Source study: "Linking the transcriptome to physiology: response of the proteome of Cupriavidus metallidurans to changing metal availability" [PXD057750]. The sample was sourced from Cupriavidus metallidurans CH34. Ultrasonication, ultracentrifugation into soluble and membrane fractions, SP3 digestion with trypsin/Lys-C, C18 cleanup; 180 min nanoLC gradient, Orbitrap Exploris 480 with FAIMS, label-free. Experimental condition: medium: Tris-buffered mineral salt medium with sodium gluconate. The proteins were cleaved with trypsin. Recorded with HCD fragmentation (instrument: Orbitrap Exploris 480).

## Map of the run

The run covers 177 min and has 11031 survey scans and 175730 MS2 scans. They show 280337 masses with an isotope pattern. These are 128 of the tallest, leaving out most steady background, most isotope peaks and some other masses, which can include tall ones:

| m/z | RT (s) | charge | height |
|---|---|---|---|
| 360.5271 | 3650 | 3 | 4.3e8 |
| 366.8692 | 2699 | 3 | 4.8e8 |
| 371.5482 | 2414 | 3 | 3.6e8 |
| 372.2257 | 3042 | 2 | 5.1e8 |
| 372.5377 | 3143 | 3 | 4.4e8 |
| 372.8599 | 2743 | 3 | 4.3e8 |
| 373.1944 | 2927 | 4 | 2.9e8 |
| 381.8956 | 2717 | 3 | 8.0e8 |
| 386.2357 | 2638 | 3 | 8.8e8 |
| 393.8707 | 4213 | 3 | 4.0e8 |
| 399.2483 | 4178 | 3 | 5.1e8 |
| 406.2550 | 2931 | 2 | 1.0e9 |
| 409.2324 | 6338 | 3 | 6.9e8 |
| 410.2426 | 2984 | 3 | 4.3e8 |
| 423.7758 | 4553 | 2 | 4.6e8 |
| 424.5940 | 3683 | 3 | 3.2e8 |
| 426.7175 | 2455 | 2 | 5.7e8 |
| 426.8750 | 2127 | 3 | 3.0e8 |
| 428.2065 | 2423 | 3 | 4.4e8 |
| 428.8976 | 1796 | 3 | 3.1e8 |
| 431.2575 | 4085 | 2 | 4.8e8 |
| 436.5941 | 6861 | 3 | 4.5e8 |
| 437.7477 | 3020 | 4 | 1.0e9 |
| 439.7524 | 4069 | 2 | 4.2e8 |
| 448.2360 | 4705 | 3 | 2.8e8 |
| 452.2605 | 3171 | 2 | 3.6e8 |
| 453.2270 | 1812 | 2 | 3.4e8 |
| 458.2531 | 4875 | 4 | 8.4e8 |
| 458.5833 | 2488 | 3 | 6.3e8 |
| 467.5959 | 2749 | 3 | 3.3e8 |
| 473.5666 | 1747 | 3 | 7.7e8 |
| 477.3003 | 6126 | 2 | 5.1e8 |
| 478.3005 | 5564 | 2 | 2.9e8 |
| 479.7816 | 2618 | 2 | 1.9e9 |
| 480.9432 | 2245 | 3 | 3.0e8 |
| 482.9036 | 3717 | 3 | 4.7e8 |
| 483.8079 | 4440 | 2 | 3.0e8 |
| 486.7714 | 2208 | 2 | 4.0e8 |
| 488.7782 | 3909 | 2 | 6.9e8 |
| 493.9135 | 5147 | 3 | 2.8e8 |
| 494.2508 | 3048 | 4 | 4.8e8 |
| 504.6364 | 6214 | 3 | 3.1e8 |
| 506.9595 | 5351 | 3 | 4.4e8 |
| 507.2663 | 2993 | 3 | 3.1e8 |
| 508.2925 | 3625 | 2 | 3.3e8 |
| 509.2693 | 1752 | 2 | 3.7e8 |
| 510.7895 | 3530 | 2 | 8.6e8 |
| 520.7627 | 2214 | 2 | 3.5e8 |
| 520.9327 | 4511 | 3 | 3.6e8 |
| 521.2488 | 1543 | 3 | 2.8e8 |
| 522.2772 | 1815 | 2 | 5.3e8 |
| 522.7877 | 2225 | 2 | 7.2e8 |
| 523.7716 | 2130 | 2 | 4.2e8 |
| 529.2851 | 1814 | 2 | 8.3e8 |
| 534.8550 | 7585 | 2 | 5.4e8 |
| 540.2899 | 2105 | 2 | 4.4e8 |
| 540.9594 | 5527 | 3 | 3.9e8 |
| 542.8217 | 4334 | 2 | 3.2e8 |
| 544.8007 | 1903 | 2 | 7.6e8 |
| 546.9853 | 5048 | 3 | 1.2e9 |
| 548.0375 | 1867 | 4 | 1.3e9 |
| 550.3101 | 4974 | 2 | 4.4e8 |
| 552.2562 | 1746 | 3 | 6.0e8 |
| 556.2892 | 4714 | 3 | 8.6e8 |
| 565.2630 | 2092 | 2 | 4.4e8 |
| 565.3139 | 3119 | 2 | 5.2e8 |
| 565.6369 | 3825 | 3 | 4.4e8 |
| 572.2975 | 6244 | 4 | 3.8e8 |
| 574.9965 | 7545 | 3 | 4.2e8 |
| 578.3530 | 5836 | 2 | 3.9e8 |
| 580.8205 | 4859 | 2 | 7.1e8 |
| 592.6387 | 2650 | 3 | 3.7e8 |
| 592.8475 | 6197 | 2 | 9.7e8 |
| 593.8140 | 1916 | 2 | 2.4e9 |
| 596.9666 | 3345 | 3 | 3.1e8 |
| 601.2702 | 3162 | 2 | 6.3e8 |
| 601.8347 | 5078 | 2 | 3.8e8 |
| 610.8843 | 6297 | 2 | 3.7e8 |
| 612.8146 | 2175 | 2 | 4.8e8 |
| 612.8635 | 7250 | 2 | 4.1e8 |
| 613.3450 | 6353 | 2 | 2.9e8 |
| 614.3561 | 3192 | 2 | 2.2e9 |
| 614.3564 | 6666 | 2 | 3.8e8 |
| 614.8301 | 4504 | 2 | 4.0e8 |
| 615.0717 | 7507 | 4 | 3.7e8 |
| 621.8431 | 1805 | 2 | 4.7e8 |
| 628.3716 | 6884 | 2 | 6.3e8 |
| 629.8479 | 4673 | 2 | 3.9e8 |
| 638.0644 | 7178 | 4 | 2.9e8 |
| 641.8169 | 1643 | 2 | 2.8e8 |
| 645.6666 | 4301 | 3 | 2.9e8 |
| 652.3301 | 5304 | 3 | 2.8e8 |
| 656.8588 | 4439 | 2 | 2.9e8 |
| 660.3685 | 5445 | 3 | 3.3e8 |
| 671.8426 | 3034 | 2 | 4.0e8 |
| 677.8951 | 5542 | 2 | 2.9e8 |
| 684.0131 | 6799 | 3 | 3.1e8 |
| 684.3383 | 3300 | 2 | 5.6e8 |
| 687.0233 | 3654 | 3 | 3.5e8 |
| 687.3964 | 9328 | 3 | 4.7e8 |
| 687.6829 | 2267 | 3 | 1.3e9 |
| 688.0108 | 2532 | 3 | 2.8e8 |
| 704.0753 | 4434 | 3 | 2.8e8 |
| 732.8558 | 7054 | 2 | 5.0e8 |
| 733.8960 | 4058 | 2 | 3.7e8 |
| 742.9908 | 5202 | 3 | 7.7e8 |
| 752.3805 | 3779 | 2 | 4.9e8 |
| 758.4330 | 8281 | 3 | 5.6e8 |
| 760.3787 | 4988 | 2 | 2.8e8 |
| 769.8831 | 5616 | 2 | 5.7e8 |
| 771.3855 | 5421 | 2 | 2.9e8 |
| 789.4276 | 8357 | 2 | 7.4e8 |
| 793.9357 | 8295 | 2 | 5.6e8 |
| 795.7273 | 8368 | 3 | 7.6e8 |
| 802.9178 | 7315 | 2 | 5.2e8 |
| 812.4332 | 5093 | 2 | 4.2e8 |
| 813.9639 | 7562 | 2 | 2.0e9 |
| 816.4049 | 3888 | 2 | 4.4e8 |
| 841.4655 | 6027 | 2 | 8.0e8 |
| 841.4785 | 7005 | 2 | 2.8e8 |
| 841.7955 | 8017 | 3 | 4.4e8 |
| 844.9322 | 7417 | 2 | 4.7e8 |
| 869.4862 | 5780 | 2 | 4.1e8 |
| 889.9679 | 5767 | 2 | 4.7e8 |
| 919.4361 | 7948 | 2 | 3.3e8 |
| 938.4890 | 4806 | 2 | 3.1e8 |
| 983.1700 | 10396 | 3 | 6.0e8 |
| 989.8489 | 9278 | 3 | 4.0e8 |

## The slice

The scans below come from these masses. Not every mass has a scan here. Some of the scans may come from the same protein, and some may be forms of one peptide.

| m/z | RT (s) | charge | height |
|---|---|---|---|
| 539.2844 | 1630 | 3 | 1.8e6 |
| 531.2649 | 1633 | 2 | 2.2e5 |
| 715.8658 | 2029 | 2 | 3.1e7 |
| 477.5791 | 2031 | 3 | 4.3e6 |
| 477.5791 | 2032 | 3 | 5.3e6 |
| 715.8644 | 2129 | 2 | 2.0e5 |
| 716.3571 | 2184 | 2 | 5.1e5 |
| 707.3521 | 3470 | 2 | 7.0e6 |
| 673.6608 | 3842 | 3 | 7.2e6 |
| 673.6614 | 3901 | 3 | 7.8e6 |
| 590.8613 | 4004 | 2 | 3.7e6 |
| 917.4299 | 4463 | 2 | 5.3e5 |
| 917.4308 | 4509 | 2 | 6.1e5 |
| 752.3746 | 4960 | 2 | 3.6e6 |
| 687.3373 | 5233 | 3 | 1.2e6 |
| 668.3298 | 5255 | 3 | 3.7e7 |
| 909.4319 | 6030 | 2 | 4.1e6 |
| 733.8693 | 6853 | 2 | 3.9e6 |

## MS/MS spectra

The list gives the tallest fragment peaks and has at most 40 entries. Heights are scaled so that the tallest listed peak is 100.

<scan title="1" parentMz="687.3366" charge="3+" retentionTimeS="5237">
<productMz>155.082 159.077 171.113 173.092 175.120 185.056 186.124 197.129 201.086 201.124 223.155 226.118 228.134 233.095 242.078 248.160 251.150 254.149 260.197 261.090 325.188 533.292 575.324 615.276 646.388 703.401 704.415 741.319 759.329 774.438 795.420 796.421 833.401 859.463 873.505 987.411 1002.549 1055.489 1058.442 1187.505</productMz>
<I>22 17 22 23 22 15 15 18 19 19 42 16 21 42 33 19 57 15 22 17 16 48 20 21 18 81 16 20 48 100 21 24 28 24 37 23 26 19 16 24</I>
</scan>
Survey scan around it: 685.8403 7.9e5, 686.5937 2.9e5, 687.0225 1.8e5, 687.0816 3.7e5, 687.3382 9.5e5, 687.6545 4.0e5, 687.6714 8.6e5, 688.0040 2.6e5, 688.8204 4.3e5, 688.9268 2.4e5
Proposed sequence: GK(+57.02)GEDASGPMAEVAGIGDTLK - toss-up, 45%; or GKGE(+57.02)DASGPMAEVAGIGDTLK - long shot, 10%; or GKGED(+57.02)ASGPMAEVAGIGDTLK - long shot, 10%; or (+57.02)-GKGEDASGPMAEVAGIGDTLK - long shot, 5%
Too few site-determining ions to place the modification firmly.
From: Serine--tRNA ligase (serS, Q1LQJ5), if the peptide is right
Peak annotations (top candidate):
774.438: y8
703.401: y7
759.329: b8
533.292: y5
873.505: y9
1002.549: y10
1187.505: b12
173.092: int AE-CO
260.197: y2
155.082: int GP
171.113: int VA
615.276: b6
228.134: int VAG
741.319: b8-H2O
201.086: int AE
159.077: int AS
226.118: b2-NH3

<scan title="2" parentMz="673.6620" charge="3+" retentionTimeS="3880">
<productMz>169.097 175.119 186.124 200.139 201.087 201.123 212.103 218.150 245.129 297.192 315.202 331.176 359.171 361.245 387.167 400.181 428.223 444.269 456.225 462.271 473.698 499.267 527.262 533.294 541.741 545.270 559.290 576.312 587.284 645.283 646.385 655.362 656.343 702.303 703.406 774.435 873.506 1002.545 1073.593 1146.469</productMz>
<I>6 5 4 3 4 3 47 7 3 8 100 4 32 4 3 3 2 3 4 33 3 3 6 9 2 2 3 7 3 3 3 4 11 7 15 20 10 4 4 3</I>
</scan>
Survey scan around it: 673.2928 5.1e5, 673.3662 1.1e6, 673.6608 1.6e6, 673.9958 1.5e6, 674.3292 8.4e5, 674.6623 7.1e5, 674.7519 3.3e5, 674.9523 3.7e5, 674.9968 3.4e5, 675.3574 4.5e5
Proposed sequence: GKGEDASGPM(+15.99)AEVAGIGDTLK - near certain, 99%
From: Serine--tRNA ligase (serS, Q1LQJ5)
Peak annotations:
774.435: y8
703.406: y7
873.506: y9
533.294: y5
702.303: b8
169.097: b2-NH3
361.245: y3
186.124: b2
1073.593: y11
1002.545: y10
1146.469: b12
400.181: b9++
473.698: b10++
646.385: y6
645.283: b7

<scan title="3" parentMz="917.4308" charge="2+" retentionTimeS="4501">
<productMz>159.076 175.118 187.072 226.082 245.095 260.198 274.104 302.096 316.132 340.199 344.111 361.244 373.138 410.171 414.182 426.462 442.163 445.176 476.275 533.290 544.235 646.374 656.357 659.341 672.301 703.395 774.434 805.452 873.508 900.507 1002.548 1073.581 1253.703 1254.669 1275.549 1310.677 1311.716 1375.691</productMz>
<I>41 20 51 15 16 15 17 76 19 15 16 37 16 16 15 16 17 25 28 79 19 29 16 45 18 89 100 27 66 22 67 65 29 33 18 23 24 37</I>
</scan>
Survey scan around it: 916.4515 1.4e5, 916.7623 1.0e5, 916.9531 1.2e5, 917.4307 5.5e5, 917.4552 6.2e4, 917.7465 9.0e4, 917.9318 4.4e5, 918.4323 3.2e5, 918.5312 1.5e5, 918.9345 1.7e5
Against scan 2, the neutral mass is about 185.12 Da lighter. The peaks in common include that scan's y3, y5, y6, y7, y8, y9, y10 and y11.
Proposed sequence: GEDASGPM(+15.99)AEVAGIGDTLK - near certain, 99%
From: Serine--tRNA ligase (serS, Q1LQJ5)
Peak annotations:
774.434: y8
703.395: y7
533.290: y5
302.096: b3
1002.548: y10
873.508: y9
1073.581: y11
187.072: b2
659.341: y13++
159.076: a2
361.244: y3
646.374: y6
476.275: y4
445.176: int PM(+15.99)AE
316.132: int PM(+15.99)A
274.104: a3
442.163: b5-H2O
373.138: b4
245.095: int PM(+15.99)
260.198: y2

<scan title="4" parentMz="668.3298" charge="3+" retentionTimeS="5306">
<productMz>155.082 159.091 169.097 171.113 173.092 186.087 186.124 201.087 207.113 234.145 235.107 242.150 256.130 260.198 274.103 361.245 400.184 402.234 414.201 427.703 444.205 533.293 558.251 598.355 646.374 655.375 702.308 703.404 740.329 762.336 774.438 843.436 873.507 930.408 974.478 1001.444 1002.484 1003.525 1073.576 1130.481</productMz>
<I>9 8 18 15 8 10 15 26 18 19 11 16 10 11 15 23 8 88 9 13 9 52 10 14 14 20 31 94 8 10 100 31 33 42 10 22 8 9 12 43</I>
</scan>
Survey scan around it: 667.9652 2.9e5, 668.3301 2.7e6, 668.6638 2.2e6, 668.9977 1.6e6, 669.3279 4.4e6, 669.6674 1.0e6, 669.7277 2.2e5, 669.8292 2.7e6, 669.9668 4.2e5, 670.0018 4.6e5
Against scan 2, the neutral mass is about 16.00 Da lighter. Recurring here: that scan's b9++, y3, y5, y6, y7, y8, y9 and y11. Shifted by that mass: scan 2's b12 to 1130.481.
Proposed sequence: GKGEDASGPMAEVAGIGDTLK - near certain, 99%
From: Serine--tRNA ligase (serS, Q1LQJ5)
Peak annotations:
774.438: y8
703.404: y7
533.293: y5
1130.481: b12
930.408: b10
873.507: y9
702.308: b8
201.087: int AE
361.245: y3
1001.444: b11
169.097: b2-NH3
242.150: int AGI
171.113: int VA
274.103: int DAS
186.124: b2
646.374: y6
1073.576: y11
235.107: b5-H2O++
260.198: y2
558.251: b6
155.082: int GP
400.184: b9++
173.092: int AE-CO

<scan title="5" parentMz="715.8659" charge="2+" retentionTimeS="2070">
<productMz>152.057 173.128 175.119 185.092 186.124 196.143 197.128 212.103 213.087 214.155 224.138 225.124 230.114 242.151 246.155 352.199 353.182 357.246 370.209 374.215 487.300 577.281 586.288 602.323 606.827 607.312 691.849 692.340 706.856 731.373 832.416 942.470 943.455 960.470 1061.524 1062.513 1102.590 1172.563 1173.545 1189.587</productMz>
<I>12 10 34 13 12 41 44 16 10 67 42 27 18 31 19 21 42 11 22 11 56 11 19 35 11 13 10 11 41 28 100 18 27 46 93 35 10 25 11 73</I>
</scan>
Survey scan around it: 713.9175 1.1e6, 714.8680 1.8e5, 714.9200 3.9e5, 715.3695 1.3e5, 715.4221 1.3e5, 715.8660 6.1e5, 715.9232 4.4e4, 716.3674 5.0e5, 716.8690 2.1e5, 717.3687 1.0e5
Proposed sequence: QLQTQTEDLQAR - near certain, 99%
From: Serine--tRNA ligase (serS, Q1LQJ5)
Peak annotations:
832.416: y7
1061.524: y9
1189.587: y10
214.155: a2
487.300: y4
960.470: y8
353.182: b3-NH3
224.138: b2-H2O
706.856: precursor-H2O++
602.323: y5
175.119: y1
242.151: b2
731.373: y6
943.455: y8-NH3
225.124: b2-NH3
1172.563: y10-NH3
370.209: b3
352.199: b3-H2O
586.288: y10-H2O++
246.155: y2
230.114: int QT
942.470: y8-H2O
212.103: int QT-H2O
374.215: y3

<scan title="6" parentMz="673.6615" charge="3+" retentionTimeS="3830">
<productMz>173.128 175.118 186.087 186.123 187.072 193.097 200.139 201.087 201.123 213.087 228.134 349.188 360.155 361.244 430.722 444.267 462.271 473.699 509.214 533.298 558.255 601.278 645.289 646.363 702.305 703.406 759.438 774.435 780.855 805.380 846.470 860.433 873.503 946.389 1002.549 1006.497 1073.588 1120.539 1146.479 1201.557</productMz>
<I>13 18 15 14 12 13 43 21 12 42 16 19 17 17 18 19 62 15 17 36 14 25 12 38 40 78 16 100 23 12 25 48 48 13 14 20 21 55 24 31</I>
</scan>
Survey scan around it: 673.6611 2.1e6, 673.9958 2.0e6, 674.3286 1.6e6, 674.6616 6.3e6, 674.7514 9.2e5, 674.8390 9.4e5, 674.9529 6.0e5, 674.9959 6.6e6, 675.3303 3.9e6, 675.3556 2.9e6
Same precursor as scan 2. Recurring here: that scan's b12, y3, y5, y7, y8, y9, y10 and y11.
Proposed sequence: GKGEDASGPM(+15.99)AEVAGIGDTLK - near certain, 99%
From: Serine--tRNA ligase (serS, Q1LQJ5)
Peak annotations:
774.435: y8
703.406: y7
873.503: y9
702.305: b8
533.298: y5
1146.479: b12
201.087: int AE
1073.588: y11
361.244: y3
509.214: b11++
228.134: int VAG
473.699: b10++
186.123: b2
1002.549: y10
558.255: b6
946.389: b10
187.072: int GE
645.289: b7

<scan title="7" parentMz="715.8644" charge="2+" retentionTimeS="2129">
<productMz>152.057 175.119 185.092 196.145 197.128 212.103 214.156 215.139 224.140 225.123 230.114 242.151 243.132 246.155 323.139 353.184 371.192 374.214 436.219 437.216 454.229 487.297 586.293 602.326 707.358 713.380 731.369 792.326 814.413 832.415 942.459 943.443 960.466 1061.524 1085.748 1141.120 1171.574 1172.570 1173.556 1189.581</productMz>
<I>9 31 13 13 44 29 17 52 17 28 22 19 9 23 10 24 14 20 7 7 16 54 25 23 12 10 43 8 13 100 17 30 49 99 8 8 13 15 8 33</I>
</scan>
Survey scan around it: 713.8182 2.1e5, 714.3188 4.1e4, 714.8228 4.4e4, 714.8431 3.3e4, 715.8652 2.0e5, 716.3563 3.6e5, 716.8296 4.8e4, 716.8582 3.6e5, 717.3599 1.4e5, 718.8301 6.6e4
The same precursor as scan 5. Shared peaks include that scan's y3, y4, y5, y6, y7, y8, y9 and y10.
Proposed sequence: QLQTQTEDLQAR - near certain, 99%
From: Serine--tRNA ligase (serS, Q1LQJ5)
Peak annotations:
832.415: y7
1061.524: y9
487.297: y4
960.466: y8
731.369: y6
1189.581: y10
175.119: y1
943.443: y8-NH3
212.103: int QT-H2O
225.123: b2-NH3
586.293: y10-H2O++
353.184: b3-NH3
246.155: y2
602.326: y5
230.114: int QT
374.214: y3
242.151: b2
942.459: y8-H2O
224.140: b2-H2O
214.156: a2
454.229: b4-NH3
1172.570: y10-H2O M+1
1171.574: y10-H2O
814.413: y7-H2O
707.358: precursor-NH3++

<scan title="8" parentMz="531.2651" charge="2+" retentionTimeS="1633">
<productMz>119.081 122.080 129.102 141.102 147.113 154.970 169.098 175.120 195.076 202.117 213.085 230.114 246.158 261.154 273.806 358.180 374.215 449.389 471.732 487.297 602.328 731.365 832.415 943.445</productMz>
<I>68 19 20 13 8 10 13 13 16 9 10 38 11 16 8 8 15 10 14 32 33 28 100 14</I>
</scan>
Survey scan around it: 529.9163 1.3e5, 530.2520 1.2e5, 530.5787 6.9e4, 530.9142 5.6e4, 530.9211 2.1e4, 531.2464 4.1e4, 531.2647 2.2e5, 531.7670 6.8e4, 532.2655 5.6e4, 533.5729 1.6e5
Against scan 7, this peptide measures about 369.20 Da lighter. Recurring here: scan 7's y1, y2, y3, y4, y5, y6 and y7.
Proposed sequence: TQTEDLQAR - near certain, 99%
From: Serine--tRNA ligase (serS, Q1LQJ5)
Peak annotations:
832.415: y7
230.114: b2
602.328: y5
487.297: y4
731.365: y6
374.215: y3
471.732: y8-H2O++
943.445: y8-NH3
175.120: y1
246.158: y2
213.085: b2-NH3
202.117: a2

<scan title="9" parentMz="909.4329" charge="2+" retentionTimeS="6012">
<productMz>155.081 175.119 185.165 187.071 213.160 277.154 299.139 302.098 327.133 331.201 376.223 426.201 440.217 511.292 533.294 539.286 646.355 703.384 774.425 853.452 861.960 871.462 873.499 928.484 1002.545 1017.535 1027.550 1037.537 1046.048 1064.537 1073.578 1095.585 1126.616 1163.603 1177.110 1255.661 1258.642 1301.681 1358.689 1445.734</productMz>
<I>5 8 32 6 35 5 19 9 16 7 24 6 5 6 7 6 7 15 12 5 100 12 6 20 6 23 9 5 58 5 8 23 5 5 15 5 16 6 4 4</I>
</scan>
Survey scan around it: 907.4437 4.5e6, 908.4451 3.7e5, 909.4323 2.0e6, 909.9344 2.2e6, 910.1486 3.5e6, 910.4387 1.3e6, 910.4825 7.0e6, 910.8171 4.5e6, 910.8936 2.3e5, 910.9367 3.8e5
Against scan 3, the neutral mass is about 16.00 Da lighter. Recurring here: that scan's b2, b3, y5, y8, y9, y10 and y11.
Proposed sequence: GEDASGPMAEVAGIGDTLK - very likely, 90%
From: Serine--tRNA ligase (serS, Q1LQJ5)
Peak annotations:
774.425: y8
302.098: b3
1073.578: y11
533.294: y5
873.499: y9
187.071: b2
1301.681: y13
1002.545: y10
1445.734: y15
1358.689: y14
Probably co-isolated: VIYYVGPVDPVRDEVVGPAGPTTATR/3 at m/z 910.15, with y1 175.119, b2 213.160, b3 376.223, b4 539.286, y6 646.355, y9 871.462, y10 928.484, y11 1027.550, y12 1126.616, y13 1255.661

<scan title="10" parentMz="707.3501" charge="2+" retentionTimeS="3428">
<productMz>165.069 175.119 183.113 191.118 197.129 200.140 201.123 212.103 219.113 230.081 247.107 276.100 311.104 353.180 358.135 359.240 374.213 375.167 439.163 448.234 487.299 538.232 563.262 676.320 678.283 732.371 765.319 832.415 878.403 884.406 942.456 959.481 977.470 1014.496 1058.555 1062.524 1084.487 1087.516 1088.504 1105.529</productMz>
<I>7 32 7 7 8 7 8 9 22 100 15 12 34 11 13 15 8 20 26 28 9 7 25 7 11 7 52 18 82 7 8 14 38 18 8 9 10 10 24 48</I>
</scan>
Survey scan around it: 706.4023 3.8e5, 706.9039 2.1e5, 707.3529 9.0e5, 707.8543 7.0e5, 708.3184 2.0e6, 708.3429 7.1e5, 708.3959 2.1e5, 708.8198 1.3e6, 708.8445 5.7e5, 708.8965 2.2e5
Against scan 7, this peptide measures about 17.03 Da lighter. Recurring here: scan 7's y1, y3, y4 and y7.
Proposed sequence: (-17.03)-QLQTQTEDLQAR - very likely, 90%
From: Serine--tRNA ligase (serS, Q1LQJ5)
Peak annotations:
175.119: y1
832.415: y7
353.180: b3
487.299: y4
942.456: y8-H2O
197.129: a2
374.213: y3
Probably co-isolated: YM(+15.99)QVLSDDLC(+57.02)R/2 at m/z 708.32, with b2 311.104, b3 439.163, y3 448.234, b4 538.232, y4 563.262, y5 678.283, y6 765.319, y7 878.403, y8 977.470, y9 1105.529

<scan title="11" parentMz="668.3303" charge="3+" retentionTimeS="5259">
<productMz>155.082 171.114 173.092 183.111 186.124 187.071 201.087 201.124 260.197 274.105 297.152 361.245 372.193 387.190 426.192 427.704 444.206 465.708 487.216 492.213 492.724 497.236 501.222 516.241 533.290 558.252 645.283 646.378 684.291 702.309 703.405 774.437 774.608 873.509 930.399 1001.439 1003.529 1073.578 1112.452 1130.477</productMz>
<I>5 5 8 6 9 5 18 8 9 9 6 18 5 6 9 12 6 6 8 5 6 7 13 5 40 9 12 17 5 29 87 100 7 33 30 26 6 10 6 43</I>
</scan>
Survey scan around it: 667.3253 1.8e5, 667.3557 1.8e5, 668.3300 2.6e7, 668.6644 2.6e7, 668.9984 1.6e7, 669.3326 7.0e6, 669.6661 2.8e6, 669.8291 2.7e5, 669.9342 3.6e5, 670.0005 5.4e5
The same precursor as scan 4. Shared peaks include scan 4's y2, y3, y5, y6, y7, y8, y9 and y11.
Proposed sequence: GKGEDASGPMAEVAGIGDTLK - near certain, 99%
From: Serine--tRNA ligase (serS, Q1LQJ5)
Peak annotations:
774.437: y8
703.405: y7
1130.477: b12
533.290: y5
873.509: y9
930.399: b10
702.309: b8
1001.439: b11
361.245: y3
201.087: int AE
646.378: y6
501.222: b11++
645.283: b7
1073.578: y11
260.197: y2
558.252: b6
186.124: b2
274.105: int DAS
173.092: int AE-CO
487.216: b5
387.190: int IGDT
465.708: b10++
171.114: int VA
155.082: int GP
372.193: b4
187.071: int GE
684.291: b8-H2O
492.213: b11-H2O++

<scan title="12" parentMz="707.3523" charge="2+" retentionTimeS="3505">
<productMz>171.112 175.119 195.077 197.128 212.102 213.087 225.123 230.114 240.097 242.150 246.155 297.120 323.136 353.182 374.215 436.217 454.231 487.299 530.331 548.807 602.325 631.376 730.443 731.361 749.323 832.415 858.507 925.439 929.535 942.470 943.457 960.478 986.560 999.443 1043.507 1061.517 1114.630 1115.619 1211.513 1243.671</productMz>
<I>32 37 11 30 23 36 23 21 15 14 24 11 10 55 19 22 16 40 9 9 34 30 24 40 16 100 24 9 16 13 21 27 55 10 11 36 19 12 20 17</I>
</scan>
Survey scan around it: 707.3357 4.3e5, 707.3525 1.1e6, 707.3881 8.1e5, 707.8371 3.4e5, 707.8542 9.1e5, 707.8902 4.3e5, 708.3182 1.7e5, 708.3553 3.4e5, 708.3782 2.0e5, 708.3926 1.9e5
Same precursor as scan 10. Recurring here: that scan's b3, y1, y3, y4 and y7.
Proposed sequence: (-17.03)-QLQTQTEDLQAR - near certain, 99%
From: Serine--tRNA ligase (serS, Q1LQJ5)
Peak annotations:
832.415: y7
353.182: b3
487.299: y4
731.361: y6
175.119: y1
1061.517: y9
602.325: y5
197.128: a2
960.478: y8
246.155: y2
225.123: b2
212.102: int QT-H2O
436.217: b4-H2O
230.114: int QT
374.215: y3
454.231: b4
242.150: int LQ
942.470: y8-H2O
1043.507: y9-H2O

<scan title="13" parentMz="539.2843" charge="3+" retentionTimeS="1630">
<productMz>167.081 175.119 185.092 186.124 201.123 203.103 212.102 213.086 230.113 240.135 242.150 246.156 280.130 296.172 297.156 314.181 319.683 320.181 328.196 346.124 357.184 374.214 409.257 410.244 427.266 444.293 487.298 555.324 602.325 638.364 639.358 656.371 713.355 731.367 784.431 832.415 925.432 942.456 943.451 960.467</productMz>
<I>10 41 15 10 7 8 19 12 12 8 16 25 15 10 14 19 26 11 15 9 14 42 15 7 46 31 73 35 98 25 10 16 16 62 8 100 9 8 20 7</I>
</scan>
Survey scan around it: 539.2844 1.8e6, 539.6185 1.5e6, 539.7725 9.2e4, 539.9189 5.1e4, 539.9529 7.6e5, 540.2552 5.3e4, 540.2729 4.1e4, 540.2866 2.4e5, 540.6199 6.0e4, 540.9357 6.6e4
Compared with scan 5, this peptide measures about 185.11 Da heavier. The peaks in common include scan 5's y1, y2, y3, y4, y5, y6, y7 and y8. Shifted by that mass: scan 5's b2 to 427.266 (b3 here), b3 to 555.324 (b4 here).
Proposed sequence: (+57.02)-KQLQTQTEDLQAR - likely, 80%; or K(+57.02)QLQTQTEDLQAR - long shot, 5%
Too few site-determining ions to place the modification firmly.
From: Serine--tRNA ligase (serS, Q1LQJ5)
Peak annotations (top candidate):
832.415: y7
602.325: y5
487.298: y4
731.367: y6
427.266: b3
374.214: y3
175.119: y1
555.324: b4
319.683: b5-H2O++
246.156: y2
638.364: b5-H2O
943.451: y8-NH3
314.181: b2
212.102: int QT-H2O
242.150: int QL
656.371: b5
713.355: y6-H2O
409.257: b3-H2O
297.156: b2-NH3
357.184: y3-NH3
230.113: int QT
296.172: b2-H2O
186.124: b1
346.124: int TED
942.456: y8-H2O
784.431: b6
960.467: y8

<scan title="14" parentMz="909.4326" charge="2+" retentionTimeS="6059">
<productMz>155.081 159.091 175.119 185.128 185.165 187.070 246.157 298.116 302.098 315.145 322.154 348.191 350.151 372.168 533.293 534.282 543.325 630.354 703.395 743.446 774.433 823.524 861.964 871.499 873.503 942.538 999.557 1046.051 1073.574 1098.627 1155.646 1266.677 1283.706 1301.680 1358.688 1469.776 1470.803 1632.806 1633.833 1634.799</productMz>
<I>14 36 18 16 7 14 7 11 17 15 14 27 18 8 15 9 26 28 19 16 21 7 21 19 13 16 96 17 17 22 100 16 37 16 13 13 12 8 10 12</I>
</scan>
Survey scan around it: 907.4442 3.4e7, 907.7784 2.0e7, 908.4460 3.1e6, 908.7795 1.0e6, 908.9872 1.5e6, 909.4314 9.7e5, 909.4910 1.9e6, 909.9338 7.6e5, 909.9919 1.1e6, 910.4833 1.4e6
Same precursor as scan 9. Shared peaks include scan 9's b2, b3, y5, y8, y9, y11, y13 and y14.
Proposed sequence: GEDASGPMAEVAGIGDTLK - near certain, 99%
From: Serine--tRNA ligase (serS, Q1LQJ5)
Peak annotations:
774.433: y8
703.395: y7
1073.574: y11
302.098: b3
1301.680: y13
533.293: y5
187.070: b2
873.503: y9
1358.688: y14

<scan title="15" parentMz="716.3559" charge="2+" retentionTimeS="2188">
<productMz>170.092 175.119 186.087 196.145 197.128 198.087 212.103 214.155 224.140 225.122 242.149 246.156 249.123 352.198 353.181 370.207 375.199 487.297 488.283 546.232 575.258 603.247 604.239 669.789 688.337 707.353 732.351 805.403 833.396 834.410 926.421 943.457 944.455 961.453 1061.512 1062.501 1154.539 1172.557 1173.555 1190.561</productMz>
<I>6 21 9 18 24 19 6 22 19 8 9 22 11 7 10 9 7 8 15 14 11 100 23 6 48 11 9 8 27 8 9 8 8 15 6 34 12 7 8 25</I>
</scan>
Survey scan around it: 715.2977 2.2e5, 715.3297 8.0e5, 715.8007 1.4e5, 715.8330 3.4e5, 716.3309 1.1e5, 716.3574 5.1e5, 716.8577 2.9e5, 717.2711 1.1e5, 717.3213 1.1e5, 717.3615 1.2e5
Against scan 5, the neutral mass is about 0.98 Da heavier. Shared peaks include scan 5's b2, b3, y1 and y2. Shifted by that mass: that scan's y3 to 375.199, y4 to 488.283, y6 to 732.351, y7 to 833.396, y8 to 961.453.
Proposed sequence: QLQTQTEDLQ(+0.98)AR - near certain, 99%
From: Serine--tRNA ligase (serS, Q1LQJ5)
Peak annotations:
1062.501: y9
833.396: y7
1190.561: y10
214.155: a2
246.156: y2
175.119: y1
224.140: b2-H2O
488.283: y4
961.453: y8
707.353: precursor-H2O++
353.181: b3-NH3
370.207: b3
926.421: b8-H2O
242.149: b2
732.351: y6
1173.555: y10-H2O M+1
225.122: b2-NH3
352.198: b3-H2O
375.199: y3
1172.557: y10-H2O

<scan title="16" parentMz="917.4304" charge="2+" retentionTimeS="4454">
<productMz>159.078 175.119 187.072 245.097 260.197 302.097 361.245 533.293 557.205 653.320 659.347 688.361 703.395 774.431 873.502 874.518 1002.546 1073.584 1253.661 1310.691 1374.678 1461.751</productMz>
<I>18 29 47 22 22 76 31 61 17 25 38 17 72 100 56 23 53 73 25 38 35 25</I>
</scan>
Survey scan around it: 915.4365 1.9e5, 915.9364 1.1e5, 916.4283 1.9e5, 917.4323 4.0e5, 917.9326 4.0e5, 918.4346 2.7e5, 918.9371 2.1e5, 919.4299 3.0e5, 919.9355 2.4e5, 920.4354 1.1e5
The same precursor as scan 3. Shared peaks include that scan's y3, y5, y7, y8, y9, y10, y11 and y13++.
Proposed sequence: GEDASGPM(+15.99)AEVAGIGDTLK - near certain, 99%
From: Serine--tRNA ligase (serS, Q1LQJ5)
Peak annotations:
774.431: y8
302.097: b3
1073.584: y11
703.395: y7
533.293: y5
873.502: y9
1002.546: y10
187.072: b2
659.347: y13++
1310.691: y14-CH4SO
1374.678: y14
361.245: y3
1461.751: y15
260.197: y2
245.097: int PM(+15.99)
159.078: a2

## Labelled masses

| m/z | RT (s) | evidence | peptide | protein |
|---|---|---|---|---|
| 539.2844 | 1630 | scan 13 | (+57.02)-KQLQTQTEDLQAR (site uncertain) | serS |
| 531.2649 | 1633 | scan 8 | TQTEDLQAR | serS |
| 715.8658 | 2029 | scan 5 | QLQTQTEDLQAR | serS |
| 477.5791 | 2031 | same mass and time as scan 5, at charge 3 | QLQTQTEDLQAR | serS |
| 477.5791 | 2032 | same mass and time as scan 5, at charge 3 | QLQTQTEDLQAR | serS |
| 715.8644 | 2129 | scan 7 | QLQTQTEDLQAR | serS |
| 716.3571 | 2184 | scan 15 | QLQTQTEDLQ(+0.98)AR | serS |
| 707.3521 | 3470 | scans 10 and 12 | (-17.03)-QLQTQTEDLQAR | serS |
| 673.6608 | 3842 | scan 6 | GKGEDASGPM(+15.99)AEVAGIGDTLK | serS |
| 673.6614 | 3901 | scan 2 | GKGEDASGPM(+15.99)AEVAGIGDTLK | serS |
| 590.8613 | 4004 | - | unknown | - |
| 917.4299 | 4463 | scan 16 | GEDASGPM(+15.99)AEVAGIGDTLK | serS |
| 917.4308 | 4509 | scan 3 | GEDASGPM(+15.99)AEVAGIGDTLK | serS |
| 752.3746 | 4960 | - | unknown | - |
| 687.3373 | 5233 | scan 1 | GK(+57.02)GEDASGPMAEVAGIGDTLK (only a guess) | serS, if the peptide is right |
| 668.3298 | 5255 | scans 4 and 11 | GKGEDASGPMAEVAGIGDTLK | serS |
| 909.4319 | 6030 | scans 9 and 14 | GEDASGPMAEVAGIGDTLK | serS |
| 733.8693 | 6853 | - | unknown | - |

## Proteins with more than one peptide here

- Scans 2, 3, 4, 5, 6, 7, 8, 9, 10, 11, 12, 13, 14, 15 and 16: 5 peptides of Serine--tRNA ligase (serS, Q1LQJ5). These scans cover residues 38-50 and 63-83 of its 435 residues. Scan 1 may belong here too.